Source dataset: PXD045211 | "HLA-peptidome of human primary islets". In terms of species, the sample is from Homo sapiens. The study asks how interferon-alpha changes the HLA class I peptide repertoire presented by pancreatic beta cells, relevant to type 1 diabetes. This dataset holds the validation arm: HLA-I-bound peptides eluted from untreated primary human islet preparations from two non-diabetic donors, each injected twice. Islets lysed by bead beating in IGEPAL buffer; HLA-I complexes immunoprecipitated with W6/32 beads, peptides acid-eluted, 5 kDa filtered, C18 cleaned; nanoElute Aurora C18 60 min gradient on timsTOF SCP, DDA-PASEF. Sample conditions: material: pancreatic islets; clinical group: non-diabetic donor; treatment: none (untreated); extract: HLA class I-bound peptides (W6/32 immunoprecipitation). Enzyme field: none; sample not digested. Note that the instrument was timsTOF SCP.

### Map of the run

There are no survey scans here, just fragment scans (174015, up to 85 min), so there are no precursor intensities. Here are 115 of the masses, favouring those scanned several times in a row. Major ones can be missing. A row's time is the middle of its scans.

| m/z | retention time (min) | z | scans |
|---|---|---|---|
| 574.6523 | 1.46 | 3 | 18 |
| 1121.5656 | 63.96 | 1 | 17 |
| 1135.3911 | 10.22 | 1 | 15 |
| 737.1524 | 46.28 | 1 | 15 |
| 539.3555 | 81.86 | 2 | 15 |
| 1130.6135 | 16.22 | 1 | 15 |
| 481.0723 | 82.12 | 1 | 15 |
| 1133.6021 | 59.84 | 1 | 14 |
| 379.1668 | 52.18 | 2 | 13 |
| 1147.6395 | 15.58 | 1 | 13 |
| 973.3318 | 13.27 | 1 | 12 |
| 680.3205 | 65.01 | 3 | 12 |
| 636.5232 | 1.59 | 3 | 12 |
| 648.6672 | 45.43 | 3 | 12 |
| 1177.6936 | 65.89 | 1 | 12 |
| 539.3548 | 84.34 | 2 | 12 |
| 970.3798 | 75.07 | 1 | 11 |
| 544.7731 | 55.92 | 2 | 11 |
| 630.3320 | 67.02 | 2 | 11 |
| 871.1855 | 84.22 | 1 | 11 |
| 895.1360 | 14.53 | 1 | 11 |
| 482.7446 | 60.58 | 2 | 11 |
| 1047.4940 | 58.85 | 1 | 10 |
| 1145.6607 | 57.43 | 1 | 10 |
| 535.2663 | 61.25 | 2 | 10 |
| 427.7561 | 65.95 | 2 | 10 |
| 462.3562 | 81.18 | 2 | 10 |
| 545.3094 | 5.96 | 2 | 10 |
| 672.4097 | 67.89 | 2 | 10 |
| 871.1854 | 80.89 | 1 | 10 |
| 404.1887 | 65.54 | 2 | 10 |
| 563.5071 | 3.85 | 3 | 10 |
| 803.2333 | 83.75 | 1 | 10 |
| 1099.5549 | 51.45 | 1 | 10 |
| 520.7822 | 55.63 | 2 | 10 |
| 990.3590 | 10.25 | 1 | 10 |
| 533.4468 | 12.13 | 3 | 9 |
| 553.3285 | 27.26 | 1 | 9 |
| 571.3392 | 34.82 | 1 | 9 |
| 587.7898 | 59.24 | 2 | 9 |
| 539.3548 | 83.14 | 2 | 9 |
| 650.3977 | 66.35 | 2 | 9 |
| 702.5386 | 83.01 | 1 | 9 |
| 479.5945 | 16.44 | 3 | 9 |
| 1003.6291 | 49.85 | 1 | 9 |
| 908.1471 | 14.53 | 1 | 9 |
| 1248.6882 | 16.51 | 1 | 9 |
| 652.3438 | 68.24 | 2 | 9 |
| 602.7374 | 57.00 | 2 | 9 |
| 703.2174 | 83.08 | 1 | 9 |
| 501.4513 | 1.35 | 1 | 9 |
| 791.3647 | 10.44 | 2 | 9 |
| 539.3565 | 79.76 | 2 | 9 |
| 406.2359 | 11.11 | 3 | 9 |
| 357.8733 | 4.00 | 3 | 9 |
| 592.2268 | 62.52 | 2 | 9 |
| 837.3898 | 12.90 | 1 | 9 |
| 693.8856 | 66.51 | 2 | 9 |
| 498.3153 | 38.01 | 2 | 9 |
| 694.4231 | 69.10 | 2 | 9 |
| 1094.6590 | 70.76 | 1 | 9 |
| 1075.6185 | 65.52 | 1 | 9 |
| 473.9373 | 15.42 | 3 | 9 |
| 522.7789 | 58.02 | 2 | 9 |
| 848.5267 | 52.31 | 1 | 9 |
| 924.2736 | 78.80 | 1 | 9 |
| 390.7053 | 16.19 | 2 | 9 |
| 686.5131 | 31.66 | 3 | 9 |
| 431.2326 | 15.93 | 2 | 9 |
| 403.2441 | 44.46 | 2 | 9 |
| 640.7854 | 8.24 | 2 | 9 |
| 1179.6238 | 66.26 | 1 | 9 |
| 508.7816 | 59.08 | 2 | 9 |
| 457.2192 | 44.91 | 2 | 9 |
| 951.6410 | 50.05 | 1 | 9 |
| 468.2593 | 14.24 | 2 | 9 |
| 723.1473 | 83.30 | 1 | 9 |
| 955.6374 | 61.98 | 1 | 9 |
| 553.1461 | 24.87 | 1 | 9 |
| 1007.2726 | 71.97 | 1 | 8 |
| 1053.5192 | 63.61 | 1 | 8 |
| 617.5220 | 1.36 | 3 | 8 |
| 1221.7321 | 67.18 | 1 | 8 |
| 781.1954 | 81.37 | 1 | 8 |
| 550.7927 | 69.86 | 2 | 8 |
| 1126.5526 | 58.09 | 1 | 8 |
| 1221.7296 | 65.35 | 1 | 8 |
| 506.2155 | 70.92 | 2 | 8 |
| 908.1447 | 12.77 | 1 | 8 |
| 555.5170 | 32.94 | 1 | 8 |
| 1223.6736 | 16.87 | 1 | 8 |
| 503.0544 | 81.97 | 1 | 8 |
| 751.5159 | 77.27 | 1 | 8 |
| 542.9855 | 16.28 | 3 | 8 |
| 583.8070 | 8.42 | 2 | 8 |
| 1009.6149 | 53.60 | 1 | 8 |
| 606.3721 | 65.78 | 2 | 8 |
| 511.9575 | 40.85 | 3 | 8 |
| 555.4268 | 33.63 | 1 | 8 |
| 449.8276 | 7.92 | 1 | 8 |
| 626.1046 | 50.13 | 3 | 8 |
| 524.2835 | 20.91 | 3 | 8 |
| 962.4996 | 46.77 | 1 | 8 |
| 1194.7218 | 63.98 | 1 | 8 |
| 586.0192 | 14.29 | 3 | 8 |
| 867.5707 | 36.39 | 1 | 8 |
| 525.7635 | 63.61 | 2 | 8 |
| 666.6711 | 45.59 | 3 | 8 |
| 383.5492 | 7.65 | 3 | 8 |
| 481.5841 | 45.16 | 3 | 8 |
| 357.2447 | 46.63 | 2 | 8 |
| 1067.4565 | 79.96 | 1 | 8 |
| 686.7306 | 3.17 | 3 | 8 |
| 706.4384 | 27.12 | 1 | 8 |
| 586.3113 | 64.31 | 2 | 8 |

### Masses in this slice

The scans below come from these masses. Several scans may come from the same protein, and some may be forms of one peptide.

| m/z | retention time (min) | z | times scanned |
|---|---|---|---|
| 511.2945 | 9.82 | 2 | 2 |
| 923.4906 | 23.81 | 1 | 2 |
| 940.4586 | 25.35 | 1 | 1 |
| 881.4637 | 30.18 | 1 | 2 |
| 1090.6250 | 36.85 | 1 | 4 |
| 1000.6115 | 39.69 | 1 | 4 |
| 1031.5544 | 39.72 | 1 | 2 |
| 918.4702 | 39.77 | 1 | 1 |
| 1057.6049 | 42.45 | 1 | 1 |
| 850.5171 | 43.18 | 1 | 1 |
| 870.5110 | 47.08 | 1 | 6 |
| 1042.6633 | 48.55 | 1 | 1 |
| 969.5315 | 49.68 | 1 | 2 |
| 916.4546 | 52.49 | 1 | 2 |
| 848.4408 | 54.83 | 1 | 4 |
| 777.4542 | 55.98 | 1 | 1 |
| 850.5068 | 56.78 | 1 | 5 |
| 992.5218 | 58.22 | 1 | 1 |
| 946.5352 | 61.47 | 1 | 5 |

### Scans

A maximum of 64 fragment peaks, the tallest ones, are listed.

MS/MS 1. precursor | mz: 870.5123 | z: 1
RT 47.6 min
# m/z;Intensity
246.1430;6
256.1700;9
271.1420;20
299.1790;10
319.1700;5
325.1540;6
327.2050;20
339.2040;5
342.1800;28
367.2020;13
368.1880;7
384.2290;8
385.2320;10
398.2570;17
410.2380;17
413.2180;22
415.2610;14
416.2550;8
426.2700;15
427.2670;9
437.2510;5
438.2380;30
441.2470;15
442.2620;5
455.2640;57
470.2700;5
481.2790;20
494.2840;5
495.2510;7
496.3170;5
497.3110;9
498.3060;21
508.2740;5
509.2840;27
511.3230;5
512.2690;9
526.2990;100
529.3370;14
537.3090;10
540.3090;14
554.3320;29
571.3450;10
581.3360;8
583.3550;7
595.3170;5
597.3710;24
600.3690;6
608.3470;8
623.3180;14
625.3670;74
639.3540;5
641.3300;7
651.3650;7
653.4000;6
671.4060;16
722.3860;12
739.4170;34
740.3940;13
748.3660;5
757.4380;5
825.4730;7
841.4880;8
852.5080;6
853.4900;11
Putative peptide: AQAALAVNI - high / NNLIVANL - very low
Identified fragments (best match):
* 246.1430 = y2+
* 416.2550 = y4+
* 529.3370 = y5+
* 600.3690 = y6+
* 671.4060 = y7+
* 271.1420 = b3+
* 342.1800 = b4+
* 455.2640 = b5+
* 526.2990 = b6+
* 625.3670 = b7+
* 739.4170 = b8+
* 327.2050 = y3-H2O+
* 583.3550 = y6-NH3+
* 325.1540 = b4-NH3+
* 437.2510 = b5-H2O+
* 438.2380 = b5-NH3+
* 509.2840 = b6-NH3+
* 608.3470 = b7-NH3+
* 722.3860 = b8-NH3+
* 427.2670 = a5+
* 498.3060 = a6+
* 597.3710 = a7+
* 852.5080 = precursor-H2O+
* 853.4900 = precursor-NH3+
* 256.1700 = AAL internal
* 384.2290 = QAAL internal

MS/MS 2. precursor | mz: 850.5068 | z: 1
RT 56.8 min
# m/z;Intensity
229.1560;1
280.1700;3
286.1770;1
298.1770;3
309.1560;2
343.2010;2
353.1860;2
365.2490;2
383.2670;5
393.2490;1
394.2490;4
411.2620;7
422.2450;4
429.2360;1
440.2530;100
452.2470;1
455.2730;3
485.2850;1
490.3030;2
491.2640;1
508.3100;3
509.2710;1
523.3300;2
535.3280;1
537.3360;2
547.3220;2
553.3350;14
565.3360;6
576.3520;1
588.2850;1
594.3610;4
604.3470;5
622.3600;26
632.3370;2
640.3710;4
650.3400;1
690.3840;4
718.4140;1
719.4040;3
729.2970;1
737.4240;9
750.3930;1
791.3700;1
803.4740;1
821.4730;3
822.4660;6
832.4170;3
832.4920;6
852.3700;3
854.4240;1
Putative peptide: LPSLPGGPL - very high
Identified fragments:
* 229.1560 = y2+
* 286.1770 = y3+
* 343.2010 = y4+
* 440.2530 = y5+
* 553.3350 = y6+
* 640.3710 = y7+
* 737.4240 = y8+
* 298.1770 = b3+
* 411.2620 = b4+
* 508.3100 = b5+
* 565.3360 = b6+
* 622.3600 = b7+
* 719.4040 = b8+
* 393.2490 = b4-H2O+
* 490.3030 = b5-H2O+
* 547.3220 = b6-H2O+
* 604.3470 = b7-H2O+
* 383.2670 = a4+
* 537.3360 = a6+
* 594.3610 = a7+
* 832.4920 = precursor-H2O+
* 309.1560 = PGGP internal
* 452.2470 = PSLPG internal
* 509.2710 = PSLPGG internal

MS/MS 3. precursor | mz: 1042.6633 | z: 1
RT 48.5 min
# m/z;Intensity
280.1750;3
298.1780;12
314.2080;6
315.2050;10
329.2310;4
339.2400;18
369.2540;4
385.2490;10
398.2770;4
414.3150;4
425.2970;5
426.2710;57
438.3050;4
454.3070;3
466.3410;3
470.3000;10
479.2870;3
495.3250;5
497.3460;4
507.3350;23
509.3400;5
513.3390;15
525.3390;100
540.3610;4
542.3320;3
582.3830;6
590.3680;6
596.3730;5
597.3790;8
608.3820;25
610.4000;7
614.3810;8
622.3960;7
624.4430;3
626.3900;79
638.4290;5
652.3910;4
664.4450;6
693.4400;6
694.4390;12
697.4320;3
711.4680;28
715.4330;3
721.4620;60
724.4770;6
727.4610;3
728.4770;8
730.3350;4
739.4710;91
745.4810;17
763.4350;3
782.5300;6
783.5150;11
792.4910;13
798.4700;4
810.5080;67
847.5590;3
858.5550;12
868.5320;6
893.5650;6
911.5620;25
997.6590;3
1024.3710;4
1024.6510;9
Putative peptide: SPIKVTLATL - very high
Identified fragments:
* 745.4810 = y7+
* 298.1780 = b3+
* 426.2710 = b4+
* 525.3390 = b5+
* 626.3900 = b6+
* 739.4710 = b7+
* 810.5080 = b8+
* 911.5620 = b9+
* 608.3820 = b6-H2O+
* 721.4620 = b7-H2O+
* 792.4910 = b8-H2O+
* 398.2770 = a4+
* 497.3460 = a5+
* 711.4680 = a7+
* 314.2080 = VTL internal
* 339.2400 = PIK internal
* 385.2490 = VTLA internal
* 438.3050 = PIKV internal

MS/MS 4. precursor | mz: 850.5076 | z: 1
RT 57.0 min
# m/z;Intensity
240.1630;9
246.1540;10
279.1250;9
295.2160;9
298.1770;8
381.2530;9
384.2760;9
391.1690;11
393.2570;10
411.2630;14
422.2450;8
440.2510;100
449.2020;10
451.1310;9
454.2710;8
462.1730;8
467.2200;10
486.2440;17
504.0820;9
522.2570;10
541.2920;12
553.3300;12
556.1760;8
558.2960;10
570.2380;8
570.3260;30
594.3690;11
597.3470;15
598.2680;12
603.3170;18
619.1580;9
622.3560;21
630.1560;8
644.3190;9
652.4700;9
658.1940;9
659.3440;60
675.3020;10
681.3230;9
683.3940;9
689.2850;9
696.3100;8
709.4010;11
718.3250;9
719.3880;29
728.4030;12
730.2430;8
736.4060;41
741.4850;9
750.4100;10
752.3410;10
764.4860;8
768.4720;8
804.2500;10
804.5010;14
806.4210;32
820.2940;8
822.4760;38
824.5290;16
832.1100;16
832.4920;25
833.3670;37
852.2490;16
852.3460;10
Putative peptide: LVPTPNPI - low / LPSLPGGPL - low / VPTIPPNL - very low
Identified fragments (best match):
* 440.2510 = y4+
* 541.2920 = y5+
* 411.2630 = b4+
* 622.3560 = b6+
* 719.3880 = b7+
* 422.2450 = y4-H2O+
* 393.2570 = b4-H2O+
* 594.3690 = a6+
* 832.4920 = precursor-H2O+
* 298.1770 = VPT internal

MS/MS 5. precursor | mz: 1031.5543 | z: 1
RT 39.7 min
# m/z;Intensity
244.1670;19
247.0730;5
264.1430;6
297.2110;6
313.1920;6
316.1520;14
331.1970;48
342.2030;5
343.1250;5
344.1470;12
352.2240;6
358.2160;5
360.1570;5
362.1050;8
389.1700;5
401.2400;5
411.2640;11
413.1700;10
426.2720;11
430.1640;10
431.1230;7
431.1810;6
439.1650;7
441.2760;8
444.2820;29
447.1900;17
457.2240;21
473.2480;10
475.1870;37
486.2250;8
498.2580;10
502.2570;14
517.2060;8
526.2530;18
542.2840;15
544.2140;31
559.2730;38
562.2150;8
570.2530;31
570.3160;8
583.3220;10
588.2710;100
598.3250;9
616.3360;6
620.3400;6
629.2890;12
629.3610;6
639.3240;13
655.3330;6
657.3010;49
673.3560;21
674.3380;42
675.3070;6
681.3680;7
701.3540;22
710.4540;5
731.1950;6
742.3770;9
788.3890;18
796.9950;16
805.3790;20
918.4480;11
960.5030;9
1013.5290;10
Putative peptide: ILMDDLSPK - very high
Identified fragments:
* 244.1670 = y2+
* 331.1970 = y3+
* 444.2820 = y4+
* 674.3380 = y6+
* 805.3790 = y7+
* 358.2160 = b3+
* 473.2480 = b4+
* 588.2710 = b5+
* 701.3540 = b6+
* 788.3890 = b7+
* 313.1920 = y3-H2O+
* 426.2720 = y4-H2O+
* 542.2840 = y5-NH3+
* 570.2530 = b5-H2O+
* 673.3560 = a6+
* 1013.5290 = precursor-H2O+
* 247.0730 = MD internal
* 316.1520 = DLS internal
* 344.1470 = DDL internal
* 360.1570 = LMD internal
* 362.1050 = MDD internal
* 431.1810 = DDLS internal
* 475.1870 = LMDD internal

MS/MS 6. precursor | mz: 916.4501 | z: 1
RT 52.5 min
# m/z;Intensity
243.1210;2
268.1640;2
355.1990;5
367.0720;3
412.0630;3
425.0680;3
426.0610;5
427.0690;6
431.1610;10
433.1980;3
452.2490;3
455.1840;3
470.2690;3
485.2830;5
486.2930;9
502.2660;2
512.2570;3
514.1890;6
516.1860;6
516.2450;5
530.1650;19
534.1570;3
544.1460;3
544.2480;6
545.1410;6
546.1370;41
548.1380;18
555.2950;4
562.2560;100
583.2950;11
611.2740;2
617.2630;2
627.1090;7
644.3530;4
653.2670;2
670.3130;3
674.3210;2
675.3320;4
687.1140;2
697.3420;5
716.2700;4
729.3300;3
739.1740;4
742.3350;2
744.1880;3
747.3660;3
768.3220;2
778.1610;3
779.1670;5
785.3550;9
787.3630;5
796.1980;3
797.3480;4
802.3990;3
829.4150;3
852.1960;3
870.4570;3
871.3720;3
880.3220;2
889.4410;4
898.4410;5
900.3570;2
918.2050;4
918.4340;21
Putative peptide: SPGLPMSDL - very high
Identified fragments:
* 562.2560 = y5+
* 675.3320 = y6+
* 829.4150 = y8+
* 355.1990 = b4+
* 452.2490 = b5+
* 583.2950 = b6+
* 670.3130 = b7+
* 785.3550 = b8+
* 544.2480 = y5-H2O+
* 555.2950 = a6+
* 898.4410 = precursor-H2O+
* 268.1640 = PGL internal
* 431.1610 = PMSD internal

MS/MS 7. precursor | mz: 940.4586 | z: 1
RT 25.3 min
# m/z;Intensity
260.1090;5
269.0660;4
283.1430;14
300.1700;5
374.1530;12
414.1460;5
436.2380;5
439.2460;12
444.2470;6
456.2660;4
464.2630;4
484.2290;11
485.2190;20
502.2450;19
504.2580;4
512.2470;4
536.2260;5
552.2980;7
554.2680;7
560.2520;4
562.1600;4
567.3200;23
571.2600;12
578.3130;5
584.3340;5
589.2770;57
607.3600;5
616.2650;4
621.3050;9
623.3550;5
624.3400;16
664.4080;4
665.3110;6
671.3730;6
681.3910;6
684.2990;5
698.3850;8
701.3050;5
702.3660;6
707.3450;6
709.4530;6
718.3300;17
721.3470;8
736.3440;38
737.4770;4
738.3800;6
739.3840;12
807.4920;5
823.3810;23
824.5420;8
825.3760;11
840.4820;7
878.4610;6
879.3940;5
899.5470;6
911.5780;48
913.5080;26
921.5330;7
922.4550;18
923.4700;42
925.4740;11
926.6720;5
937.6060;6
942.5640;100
Putative peptide: AMNGKSFSV - very high
Identified fragments:
* 567.3200 = y5+
* 624.3400 = y6+
* 738.3800 = y7+
* 374.1530 = b4+
* 502.2450 = b5+
* 589.2770 = b6+
* 736.3440 = b7+
* 823.3810 = b8+
* 721.3470 = y7-NH3+
* 484.2290 = b5-H2O+
* 485.2190 = b5-NH3+
* 571.2600 = b6-H2O+
* 718.3300 = b7-H2O+
* 922.4550 = precursor-H2O+
* 300.1700 = NGK internal

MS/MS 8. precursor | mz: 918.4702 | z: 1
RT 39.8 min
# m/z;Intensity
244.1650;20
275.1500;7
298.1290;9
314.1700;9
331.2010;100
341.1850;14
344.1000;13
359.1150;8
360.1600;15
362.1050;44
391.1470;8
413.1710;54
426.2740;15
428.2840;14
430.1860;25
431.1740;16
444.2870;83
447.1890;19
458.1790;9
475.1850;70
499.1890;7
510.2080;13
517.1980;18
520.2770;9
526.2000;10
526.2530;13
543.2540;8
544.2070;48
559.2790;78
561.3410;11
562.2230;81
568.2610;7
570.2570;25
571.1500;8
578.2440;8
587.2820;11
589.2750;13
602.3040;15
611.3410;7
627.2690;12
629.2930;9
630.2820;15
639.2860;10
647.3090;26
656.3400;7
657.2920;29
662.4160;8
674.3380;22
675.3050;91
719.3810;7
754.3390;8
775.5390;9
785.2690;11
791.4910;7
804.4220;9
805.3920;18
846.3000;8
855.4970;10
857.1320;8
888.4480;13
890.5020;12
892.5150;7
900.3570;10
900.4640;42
Against scan 5, this peptide measures about 113.08 Da lighter. Shared peaks include scan 5's y2+, y3+, y4+, y6+ and y7+. Moved by the same mass: scan 5's b4+ to 360.1600 (b3+ here), b5+ to 475.1850 (b4+ here), b7+ to 675.3050 (b6+ here).
Putative peptide: LMDDLSPK - very high
Identified fragments:
* 244.1650 = y2+
* 331.2010 = y3+
* 444.2870 = y4+
* 674.3380 = y6+
* 805.3920 = y7+
* 360.1600 = b3+
* 475.1850 = b4+
* 675.3050 = b6+
* 426.2740 = y4-H2O+
* 656.3400 = y6-H2O+
* 570.2570 = b5-H2O+
* 657.2920 = b6-H2O+
* 754.3390 = b7-H2O+
* 447.1890 = a4+
* 647.3090 = a6+
* 900.4640 = precursor-H2O+
* 362.1050 = MDD internal
* 431.1740 = DDLS internal

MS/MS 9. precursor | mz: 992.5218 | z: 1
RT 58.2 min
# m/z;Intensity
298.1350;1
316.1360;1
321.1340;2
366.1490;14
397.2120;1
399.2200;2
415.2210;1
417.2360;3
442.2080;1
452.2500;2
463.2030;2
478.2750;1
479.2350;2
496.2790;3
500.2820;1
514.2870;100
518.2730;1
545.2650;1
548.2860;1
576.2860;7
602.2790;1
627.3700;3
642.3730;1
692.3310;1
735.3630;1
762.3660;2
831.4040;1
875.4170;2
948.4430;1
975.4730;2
Putative peptide: SMFLPPTTV - very high
Identified fragments:
* 417.2360 = y4+
* 514.2870 = y5+
* 627.3700 = y6+
* 366.1490 = b3+
* 479.2350 = b4+
* 576.2860 = b5+
* 399.2200 = y4-H2O+
* 496.2790 = y5-H2O+
* 548.2860 = a5+
* 975.4730 = precursor-NH3+
* 397.2120 = PPTT internal

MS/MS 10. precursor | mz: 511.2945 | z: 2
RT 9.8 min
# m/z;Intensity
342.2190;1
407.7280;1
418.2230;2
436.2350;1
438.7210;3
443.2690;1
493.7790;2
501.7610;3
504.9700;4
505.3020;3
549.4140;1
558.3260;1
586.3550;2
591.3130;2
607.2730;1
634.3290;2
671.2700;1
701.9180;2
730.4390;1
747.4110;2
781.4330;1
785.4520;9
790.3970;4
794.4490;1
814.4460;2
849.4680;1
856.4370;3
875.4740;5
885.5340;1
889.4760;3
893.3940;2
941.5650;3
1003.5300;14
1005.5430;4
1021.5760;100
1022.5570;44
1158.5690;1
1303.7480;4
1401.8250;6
Putative peptide: HVAQPTLQK - high
Identified fragments:
* 586.3550 = y5+
* 785.4520 = y7+
* 436.2350 = b4+
* 634.3290 = b6+
* 747.4110 = b7+
* 875.4740 = b8+
* 418.2230 = b4-H2O+
* 1021.5760 = precursor+

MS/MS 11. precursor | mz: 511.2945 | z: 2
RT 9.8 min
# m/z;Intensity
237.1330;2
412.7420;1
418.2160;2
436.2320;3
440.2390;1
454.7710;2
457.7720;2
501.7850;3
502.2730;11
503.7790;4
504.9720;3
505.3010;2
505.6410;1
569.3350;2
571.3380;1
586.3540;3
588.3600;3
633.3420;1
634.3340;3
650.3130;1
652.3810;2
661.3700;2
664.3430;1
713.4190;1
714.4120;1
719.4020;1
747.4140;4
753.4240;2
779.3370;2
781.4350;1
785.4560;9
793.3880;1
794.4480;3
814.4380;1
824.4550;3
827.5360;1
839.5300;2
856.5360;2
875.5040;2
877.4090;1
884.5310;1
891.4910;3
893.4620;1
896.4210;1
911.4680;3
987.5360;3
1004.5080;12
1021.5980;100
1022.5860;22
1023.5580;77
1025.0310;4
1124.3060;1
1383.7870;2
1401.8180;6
Same precursor as scan 10 and at about the same time. Recurring here: that scan's b4+, b6+, b7+, y5+ and y7+.
Putative peptide: HVAQPTLQK - high
Identified fragments:
* 586.3540 = y5+
* 714.4120 = y6+
* 785.4560 = y7+
* 884.5310 = y8+
* 237.1330 = b2+
* 436.2320 = b4+
* 634.3340 = b6+
* 747.4140 = b7+
* 875.5040 = b8+
* 569.3350 = y5-NH3+
* 418.2160 = b4-H2O+
* 502.2730 = precursor-H2O++

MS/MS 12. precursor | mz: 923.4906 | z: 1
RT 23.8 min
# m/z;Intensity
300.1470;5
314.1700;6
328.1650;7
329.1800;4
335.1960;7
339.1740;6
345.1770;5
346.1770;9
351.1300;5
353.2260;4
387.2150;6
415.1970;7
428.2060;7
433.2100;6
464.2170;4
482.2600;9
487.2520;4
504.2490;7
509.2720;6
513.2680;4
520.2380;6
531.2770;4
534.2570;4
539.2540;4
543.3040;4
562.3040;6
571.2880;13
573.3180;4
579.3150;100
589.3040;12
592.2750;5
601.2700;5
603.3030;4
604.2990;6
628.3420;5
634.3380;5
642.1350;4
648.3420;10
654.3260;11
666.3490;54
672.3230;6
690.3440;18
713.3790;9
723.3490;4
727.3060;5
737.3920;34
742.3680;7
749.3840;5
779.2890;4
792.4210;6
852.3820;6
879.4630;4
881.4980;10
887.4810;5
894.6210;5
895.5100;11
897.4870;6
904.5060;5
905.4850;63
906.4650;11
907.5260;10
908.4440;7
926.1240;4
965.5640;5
Putative peptide: SVASPFTSK - very high
Identified fragments:
* 335.1960 = y3+
* 482.2600 = y4+
* 579.3150 = y5+
* 666.3490 = y6+
* 737.3920 = y7+
* 345.1770 = b4+
* 589.3040 = b6+
* 690.3440 = b7+
* 562.3040 = y5-NH3+
* 648.3420 = y6-H2O+
* 571.2880 = b6-H2O+
* 672.3230 = b7-H2O+
* 905.4850 = precursor-H2O+
* 906.4650 = precursor-NH3+
* 328.1650 = PFT-H2O internal
* 346.1770 = PFT internal
* 433.2100 = SPFT internal

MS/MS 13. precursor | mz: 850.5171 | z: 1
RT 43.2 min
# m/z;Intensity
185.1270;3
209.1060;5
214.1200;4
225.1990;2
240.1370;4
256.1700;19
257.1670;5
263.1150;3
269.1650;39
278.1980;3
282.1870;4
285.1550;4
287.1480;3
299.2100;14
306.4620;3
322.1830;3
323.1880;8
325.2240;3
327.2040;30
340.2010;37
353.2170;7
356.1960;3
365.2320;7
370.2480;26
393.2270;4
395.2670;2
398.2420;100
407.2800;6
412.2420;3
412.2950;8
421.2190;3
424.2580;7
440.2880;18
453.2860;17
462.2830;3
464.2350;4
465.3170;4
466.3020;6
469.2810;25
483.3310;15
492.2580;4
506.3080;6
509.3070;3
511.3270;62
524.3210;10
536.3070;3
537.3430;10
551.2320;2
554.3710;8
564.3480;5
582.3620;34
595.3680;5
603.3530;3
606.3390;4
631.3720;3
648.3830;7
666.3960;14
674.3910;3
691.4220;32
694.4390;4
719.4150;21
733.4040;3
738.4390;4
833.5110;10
Putative peptide: ALAAALAHI - very high
Identified fragments:
* 269.1650 = y2+
* 340.2010 = y3+
* 453.2860 = y4+
* 524.3210 = y5+
* 595.3680 = y6+
* 666.3960 = y7+
* 185.1270 = b2+
* 256.1700 = b3+
* 327.2040 = b4+
* 398.2420 = b5+
* 511.3270 = b6+
* 582.3620 = b7+
* 719.4150 = b8+
* 564.3480 = b7-H2O+
* 299.2100 = a4+
* 370.2480 = a5+
* 483.3310 = a6+
* 554.3710 = a7+
* 691.4220 = a8+
* 833.5110 = precursor-NH3+
* 209.1060 = AH internal
* 214.1200 = AAA internal
* 393.2270 = ALAH internal

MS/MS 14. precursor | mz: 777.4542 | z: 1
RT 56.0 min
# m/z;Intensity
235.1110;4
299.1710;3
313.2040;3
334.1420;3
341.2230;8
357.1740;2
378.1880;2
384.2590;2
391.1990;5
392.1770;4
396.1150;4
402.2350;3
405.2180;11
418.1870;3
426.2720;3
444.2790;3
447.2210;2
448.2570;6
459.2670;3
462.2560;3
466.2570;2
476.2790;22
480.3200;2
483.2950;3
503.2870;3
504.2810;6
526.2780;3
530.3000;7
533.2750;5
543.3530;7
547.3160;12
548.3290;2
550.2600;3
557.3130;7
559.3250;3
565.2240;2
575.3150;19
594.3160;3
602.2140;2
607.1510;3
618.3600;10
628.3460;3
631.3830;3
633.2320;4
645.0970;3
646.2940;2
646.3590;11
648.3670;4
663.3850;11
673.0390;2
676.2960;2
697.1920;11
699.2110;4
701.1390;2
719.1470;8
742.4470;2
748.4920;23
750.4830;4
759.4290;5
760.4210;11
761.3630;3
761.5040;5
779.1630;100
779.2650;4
Putative peptide: YAVGLAAL - low / AYLGVAAL - very low
Identified fragments (best match):
* 444.2790 = y5+
* 543.3530 = y6+
* 235.1110 = b2+
* 391.1990 = b4+
* 504.2810 = b5+
* 575.3150 = b6+
* 646.3590 = b7+
* 557.3130 = b6-H2O+
* 628.3460 = b7-H2O+
* 618.3600 = a7+
* 759.4290 = precursor-H2O+
* 760.4210 = precursor-NH3+

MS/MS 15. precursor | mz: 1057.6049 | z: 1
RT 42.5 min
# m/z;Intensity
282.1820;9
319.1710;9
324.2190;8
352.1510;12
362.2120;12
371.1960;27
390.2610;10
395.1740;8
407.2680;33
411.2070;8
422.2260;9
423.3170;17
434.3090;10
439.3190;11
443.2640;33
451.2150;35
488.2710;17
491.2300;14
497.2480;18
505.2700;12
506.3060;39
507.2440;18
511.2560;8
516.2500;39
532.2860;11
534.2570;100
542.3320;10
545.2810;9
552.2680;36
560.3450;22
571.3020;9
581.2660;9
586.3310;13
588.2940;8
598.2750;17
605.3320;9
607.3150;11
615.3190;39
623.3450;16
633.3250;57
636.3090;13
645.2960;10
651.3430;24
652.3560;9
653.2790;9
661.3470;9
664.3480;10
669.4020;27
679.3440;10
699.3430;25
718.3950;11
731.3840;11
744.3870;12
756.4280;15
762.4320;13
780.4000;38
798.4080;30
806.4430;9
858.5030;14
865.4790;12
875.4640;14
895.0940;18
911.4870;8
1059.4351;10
Putative peptide: TVTSYVFLK - very high
Identified fragments:
* 407.2680 = y3+
* 669.4020 = y5+
* 756.4280 = y6+
* 552.2680 = b5+
* 651.3430 = b6+
* 798.4080 = b7+
* 911.4870 = b8+
* 371.1960 = b4-H2O+
* 534.2570 = b5-H2O+
* 633.3250 = b6-H2O+
* 780.4000 = b7-H2O+
* 623.3450 = a6+
* 352.1510 = TSY internal
* 451.2150 = VTSY internal
* 497.2480 = SYVF internal
* 652.3560 = b6+ M+1

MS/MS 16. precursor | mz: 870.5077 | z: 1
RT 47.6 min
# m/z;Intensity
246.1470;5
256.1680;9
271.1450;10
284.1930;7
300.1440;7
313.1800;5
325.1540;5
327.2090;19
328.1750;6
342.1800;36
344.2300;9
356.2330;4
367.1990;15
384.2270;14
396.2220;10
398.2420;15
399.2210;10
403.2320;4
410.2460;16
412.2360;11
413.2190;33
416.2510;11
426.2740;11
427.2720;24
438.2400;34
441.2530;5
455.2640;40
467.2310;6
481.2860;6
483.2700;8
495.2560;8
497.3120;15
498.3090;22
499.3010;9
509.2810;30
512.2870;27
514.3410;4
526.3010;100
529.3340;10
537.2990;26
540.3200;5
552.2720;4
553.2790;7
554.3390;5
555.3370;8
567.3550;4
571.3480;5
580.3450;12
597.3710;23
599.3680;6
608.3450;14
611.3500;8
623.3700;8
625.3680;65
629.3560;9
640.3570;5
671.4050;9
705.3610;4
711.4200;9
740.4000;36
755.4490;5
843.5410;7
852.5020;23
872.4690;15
Same precursor as scan 1 and at about the same time. The peaks in common include scan 1's b4+, b5+, b6+, b7+, y2+, y4+, y5+ and y7+.
Putative peptide: AQAALAVNI - very high
Identified fragments:
* 246.1470 = y2+
* 416.2510 = y4+
* 529.3340 = y5+
* 671.4050 = y7+
* 271.1450 = b3+
* 342.1800 = b4+
* 455.2640 = b5+
* 526.3010 = b6+
* 625.3680 = b7+
* 327.2090 = y3-H2O+
* 398.2420 = y4-H2O+
* 399.2210 = y4-NH3+
* 325.1540 = b4-NH3+
* 438.2400 = b5-NH3+
* 509.2810 = b6-NH3+
* 608.3450 = b7-NH3+
* 427.2720 = a5+
* 498.3090 = a6+
* 597.3710 = a7+
* 852.5020 = precursor-H2O+
* 256.1680 = AAL internal
* 284.1930 = LAV internal
* 384.2270 = QAAL internal

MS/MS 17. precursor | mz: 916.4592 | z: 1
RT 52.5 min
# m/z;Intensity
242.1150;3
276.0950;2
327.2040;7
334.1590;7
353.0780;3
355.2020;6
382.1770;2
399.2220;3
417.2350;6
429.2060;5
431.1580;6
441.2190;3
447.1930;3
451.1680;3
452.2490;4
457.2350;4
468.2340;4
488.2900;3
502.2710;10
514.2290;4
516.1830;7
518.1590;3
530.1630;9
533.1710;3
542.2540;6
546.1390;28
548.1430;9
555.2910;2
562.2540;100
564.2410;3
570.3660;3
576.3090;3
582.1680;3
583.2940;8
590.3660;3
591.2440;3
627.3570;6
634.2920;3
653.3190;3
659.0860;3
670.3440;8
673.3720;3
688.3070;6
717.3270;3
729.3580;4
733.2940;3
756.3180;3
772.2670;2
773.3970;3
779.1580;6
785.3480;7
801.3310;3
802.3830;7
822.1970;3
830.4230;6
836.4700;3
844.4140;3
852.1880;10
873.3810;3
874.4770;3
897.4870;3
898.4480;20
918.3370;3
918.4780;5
The same precursor as scan 6 and at about the same time. Recurring here: that scan's b4+, b5+, b6+, b8+ and y5+.
Putative peptide: SPGLPMSDL - high
Identified fragments:
* 334.1590 = y3+
* 562.2540 = y5+
* 242.1150 = b3+
* 355.2020 = b4+
* 452.2490 = b5+
* 583.2940 = b6+
* 670.3440 = b7+
* 785.3480 = b8+
* 447.1930 = y4-H2O+
* 327.2040 = a4+
* 555.2910 = a6+
* 898.4480 = precursor-H2O+
* 431.1580 = PMSD internal

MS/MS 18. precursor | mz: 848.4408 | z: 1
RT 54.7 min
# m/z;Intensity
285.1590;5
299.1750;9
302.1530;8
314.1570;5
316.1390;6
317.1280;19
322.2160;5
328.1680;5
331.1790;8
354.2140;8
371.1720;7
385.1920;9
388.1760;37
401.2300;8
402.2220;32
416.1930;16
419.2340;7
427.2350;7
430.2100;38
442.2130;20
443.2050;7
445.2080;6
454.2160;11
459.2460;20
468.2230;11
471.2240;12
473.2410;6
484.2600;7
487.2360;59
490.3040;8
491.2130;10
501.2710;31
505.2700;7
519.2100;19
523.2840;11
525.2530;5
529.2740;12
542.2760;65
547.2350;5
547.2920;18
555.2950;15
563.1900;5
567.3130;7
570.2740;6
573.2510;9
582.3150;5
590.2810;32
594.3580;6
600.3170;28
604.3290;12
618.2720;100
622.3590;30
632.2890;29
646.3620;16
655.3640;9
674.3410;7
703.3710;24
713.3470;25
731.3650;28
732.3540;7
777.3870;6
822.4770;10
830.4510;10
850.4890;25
Putative peptide: AMVGAGMLV - very high
Identified fragments:
* 419.2340 = y4+
* 547.2920 = y6+
* 646.3620 = y7+
* 777.3870 = y8+
* 302.1530 = b3+
* 430.2100 = b5+
* 487.2360 = b6+
* 618.2720 = b7+
* 731.3650 = b8+
* 713.3470 = b8-H2O+
* 402.2220 = a5+
* 459.2460 = a6+
* 590.2810 = a7+
* 703.3710 = a8+
* 285.1590 = VGAG internal
* 317.1280 = GAGM internal

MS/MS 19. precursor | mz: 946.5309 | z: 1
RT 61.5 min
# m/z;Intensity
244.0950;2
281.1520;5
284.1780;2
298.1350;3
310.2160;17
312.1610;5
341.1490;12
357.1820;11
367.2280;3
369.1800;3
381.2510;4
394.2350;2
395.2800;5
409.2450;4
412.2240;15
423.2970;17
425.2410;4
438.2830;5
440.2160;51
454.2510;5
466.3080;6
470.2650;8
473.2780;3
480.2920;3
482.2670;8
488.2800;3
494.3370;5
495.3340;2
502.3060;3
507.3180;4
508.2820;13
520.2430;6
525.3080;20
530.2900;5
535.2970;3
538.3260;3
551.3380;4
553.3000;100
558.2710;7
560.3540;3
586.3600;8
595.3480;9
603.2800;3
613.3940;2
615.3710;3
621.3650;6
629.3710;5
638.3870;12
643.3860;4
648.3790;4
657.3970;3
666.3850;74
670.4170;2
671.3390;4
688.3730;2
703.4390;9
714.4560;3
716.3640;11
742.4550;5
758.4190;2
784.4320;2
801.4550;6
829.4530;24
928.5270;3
Putative peptide: AGDPVILYV - high / DPQVILYV - very low
Identified fragments (best match):
* 281.1520 = y2+
* 394.2350 = y3+
* 507.3180 = y4+
* 703.4390 = y6+
* 244.0950 = b3+
* 341.1490 = b4+
* 440.2160 = b5+
* 553.3000 = b6+
* 666.3850 = b7+
* 829.4530 = b8+
* 535.2970 = b6-H2O+
* 648.3790 = b7-H2O+
* 412.2240 = a5+
* 525.3080 = a6+
* 638.3870 = a7+
* 801.4550 = a8+
* 928.5270 = precursor-H2O+
* 310.2160 = PVI internal
* 312.1610 = DPV internal
* 369.1800 = GDPV internal
* 423.2970 = PVIL internal
* 425.2410 = DPVI internal
* 586.3600 = PVILY internal

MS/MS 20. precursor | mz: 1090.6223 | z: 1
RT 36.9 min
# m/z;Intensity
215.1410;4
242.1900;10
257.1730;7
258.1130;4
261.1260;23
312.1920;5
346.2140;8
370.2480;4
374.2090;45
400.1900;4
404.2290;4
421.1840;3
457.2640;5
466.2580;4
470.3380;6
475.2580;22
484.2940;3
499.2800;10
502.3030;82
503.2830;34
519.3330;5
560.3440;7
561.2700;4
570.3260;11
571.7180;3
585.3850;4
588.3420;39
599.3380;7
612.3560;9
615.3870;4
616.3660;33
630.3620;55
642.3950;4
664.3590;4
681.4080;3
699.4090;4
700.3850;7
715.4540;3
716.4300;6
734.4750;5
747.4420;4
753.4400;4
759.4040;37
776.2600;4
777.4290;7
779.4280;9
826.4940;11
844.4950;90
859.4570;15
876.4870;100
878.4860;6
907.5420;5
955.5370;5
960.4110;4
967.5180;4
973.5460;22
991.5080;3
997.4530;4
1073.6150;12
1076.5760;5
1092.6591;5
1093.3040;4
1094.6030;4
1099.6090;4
Putative peptide: TLPYIKQEV - very high
Identified fragments:
* 503.2830 = y4+
* 616.3660 = y5+
* 779.4280 = y6+
* 876.4870 = y7+
* 215.1410 = b2+
* 312.1920 = b3+
* 475.2580 = b4+
* 588.3420 = b5+
* 716.4300 = b6+
* 844.4950 = b7+
* 973.5460 = b8+
* 599.3380 = y5-NH3+
* 859.4570 = y7-NH3+
* 570.3260 = b5-H2O+
* 699.4090 = b6-NH3+
* 826.4940 = b7-H2O+
* 955.5370 = b8-H2O+
* 560.3440 = a5+
* 242.1900 = IK internal
* 258.1130 = QE internal
* 261.1260 = PY internal
* 370.2480 = IKQ internal
* 374.2090 = LPY internal
* 502.3030 = PYIK internal
* 630.3620 = PYIKQ internal
* 759.4040 = PYIKQE internal

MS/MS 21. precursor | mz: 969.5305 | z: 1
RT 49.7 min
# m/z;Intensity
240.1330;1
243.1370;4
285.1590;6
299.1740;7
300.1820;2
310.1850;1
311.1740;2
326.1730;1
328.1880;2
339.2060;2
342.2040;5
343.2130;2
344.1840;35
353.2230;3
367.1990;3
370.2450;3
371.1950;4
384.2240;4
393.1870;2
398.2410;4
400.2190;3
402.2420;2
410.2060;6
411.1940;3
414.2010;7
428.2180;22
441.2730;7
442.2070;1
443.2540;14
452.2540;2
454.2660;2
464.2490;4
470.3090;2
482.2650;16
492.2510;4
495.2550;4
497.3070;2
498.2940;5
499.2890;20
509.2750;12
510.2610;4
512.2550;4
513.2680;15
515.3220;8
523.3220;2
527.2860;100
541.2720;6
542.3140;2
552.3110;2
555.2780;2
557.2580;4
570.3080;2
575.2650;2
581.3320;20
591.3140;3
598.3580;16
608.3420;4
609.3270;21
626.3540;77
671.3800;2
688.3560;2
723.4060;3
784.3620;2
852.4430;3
Putative peptide: GQIEVVPEV - very high
Identified fragments:
* 344.1840 = y3+
* 443.2540 = y4+
* 542.3140 = y5+
* 299.1740 = b3+
* 428.2180 = b4+
* 527.2860 = b5+
* 626.3540 = b6+
* 723.4060 = b7+
* 852.4430 = b8+
* 326.1730 = y3-H2O+
* 410.2060 = b4-H2O+
* 411.1940 = b4-NH3+
* 509.2750 = b5-H2O+
* 510.2610 = b5-NH3+
* 608.3420 = b6-H2O+
* 609.3270 = b6-NH3+
* 400.2190 = a4+
* 499.2890 = a5+
* 598.3580 = a6+
* 243.1370 = IE internal
* 328.1880 = EVV internal
* 342.2040 = IEV internal
* 371.1950 = QIE internal
* 441.2730 = IEVV internal
* 300.1820 = b3+ M+1

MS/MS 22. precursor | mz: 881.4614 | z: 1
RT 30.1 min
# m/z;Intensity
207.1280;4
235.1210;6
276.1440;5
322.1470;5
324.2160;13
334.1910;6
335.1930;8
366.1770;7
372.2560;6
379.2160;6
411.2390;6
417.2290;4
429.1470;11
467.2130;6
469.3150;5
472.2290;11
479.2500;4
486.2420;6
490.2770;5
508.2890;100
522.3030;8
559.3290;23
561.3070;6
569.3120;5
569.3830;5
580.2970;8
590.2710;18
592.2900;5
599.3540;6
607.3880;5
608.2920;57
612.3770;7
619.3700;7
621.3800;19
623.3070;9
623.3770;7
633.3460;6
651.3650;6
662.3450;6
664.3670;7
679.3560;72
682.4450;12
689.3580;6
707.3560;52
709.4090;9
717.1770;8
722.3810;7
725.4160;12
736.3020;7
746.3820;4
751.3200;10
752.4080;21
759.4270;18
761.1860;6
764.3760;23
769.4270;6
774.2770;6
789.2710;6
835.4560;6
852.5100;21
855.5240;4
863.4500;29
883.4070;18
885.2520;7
Putative peptide: EMLPHVGV - very high
Identified fragments:
* 411.2390 = y4+
* 508.2890 = y5+
* 621.3800 = y6+
* 752.4080 = y7+
* 608.2920 = b5+
* 707.3560 = b6+
* 764.3760 = b7+
* 590.2710 = b5-H2O+
* 689.3580 = b6-H2O+
* 746.3820 = b7-H2O+
* 580.2970 = a5+
* 679.3560 = a6+
* 863.4500 = precursor-H2O+
* 207.1280 = PH-CO internal
* 235.1210 = PH internal
* 334.1910 = PHV internal
* 479.2500 = MLPH internal

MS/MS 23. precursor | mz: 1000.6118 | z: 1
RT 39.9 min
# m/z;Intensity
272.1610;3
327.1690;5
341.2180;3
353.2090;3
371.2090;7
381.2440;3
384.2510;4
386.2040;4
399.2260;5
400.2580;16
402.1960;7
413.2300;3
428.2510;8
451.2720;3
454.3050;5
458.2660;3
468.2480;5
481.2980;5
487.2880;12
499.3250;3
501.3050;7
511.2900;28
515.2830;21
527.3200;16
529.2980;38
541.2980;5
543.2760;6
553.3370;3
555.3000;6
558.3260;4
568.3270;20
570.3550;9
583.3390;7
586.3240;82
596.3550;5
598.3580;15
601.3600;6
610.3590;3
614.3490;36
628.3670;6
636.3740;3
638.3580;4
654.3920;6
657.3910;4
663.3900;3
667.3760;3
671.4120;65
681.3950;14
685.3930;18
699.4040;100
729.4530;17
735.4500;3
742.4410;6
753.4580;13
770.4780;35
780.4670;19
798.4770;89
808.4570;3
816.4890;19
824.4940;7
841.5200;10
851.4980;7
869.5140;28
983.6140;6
Putative peptide: ALSKEGIVAL - very high
Identified fragments:
* 601.3600 = y6+
* 729.4530 = y7+
* 816.4890 = y8+
* 272.1610 = b3+
* 400.2580 = b4+
* 529.2980 = b5+
* 586.3240 = b6+
* 699.4040 = b7+
* 798.4770 = b8+
* 869.5140 = b9+
* 511.2900 = b5-H2O+
* 681.3950 = b7-H2O+
* 780.4670 = b8-H2O+
* 851.4980 = b9-H2O+
* 501.3050 = a5+
* 558.3260 = a6+
* 671.4120 = a7+
* 770.4780 = a8+
* 841.5200 = a9+
* 341.2180 = GIVA internal
* 399.2260 = EGIV internal
* 402.1960 = SKEG internal
* 428.2510 = KEGI internal
* 458.2660 = LSKE internal

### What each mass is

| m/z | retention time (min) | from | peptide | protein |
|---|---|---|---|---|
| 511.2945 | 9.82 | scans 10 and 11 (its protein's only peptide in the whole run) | HVAQPTLQK | SETMAR (rests on one peptide) |
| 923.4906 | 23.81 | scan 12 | SVASPFTSK | ATP13A3 (or a close relative) |
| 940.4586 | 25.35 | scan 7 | AMNGKSFSV | ATP13A3 |
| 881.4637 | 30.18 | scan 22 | EMLPHVGV | POLR2B |
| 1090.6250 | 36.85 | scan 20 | TLPYIKQEV | POLR2B |
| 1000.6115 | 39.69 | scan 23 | ALSKEGIVAL | CCT6A |
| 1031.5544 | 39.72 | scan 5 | ILMDDLSPK | PABIR2 |
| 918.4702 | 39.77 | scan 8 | LMDDLSPK | PABIR2 |
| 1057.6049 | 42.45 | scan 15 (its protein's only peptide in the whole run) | TVTSYVFLK | ABCB6 (rests on one peptide) |
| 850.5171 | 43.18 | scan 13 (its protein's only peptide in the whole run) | ALAAALAHI | DDX50 (or a close relative) (rests on one peptide) |
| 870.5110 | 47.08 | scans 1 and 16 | AQAALAVNI | CCT6A |
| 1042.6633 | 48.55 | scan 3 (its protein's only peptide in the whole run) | SPIKVTLATL | NPM1 (rests on one peptide) |
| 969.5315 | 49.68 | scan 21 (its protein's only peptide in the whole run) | GQIEVVPEV | PHF3 (rests on one peptide) |
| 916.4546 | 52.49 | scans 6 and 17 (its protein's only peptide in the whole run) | SPGLPMSDL | MPRIP (rests on one peptide) |
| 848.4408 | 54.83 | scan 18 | AMVGAGMLV | GHITM |
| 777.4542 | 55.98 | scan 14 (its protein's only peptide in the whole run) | YAVGLAAL (uncertain) | TMEM160, if the peptide is right (rests on one peptide) |
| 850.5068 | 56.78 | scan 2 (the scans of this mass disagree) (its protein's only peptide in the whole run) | LPSLPGGPL | FAM234A (rests on one peptide) |
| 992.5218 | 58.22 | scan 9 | SMFLPPTTV | GHITM |
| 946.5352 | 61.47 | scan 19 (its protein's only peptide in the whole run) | AGDPVILYV | TM9SF1 (rests on one peptide) |

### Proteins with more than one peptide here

- Scans 1, 16 and 23: 2 peptides of T-complex protein 1 subunit zeta (CCT6A, P40227). These scans cover residues 16-24 and 304-313 of its 531 residues.
- Scans 5 and 8: 2 peptides of PABIR family member 2 (PABIR2, Q7Z309). These scans cover residues 239-247 of its 247 residues.
- Scans 7 and 12: 2 peptides of Polyamine-transporting ATPase 13A3 (ATP13A3, Q9H7F0). These scans cover residues 829-837 and 906-914 of its 1226 residues. 1 of the peptides could also come from a close relative.
- Scans 9 and 18: 2 peptides of Growth hormone-inducible transmembrane protein (GHITM, Q9H3K2). These scans cover residues 169-177 and 262-270 of its 345 residues.
- Scans 20 and 22: 2 peptides of DNA-directed RNA polymerase II subunit RPB2 (POLR2B, P30876). These scans cover residues 259-267 and 346-353 of its 1174 residues.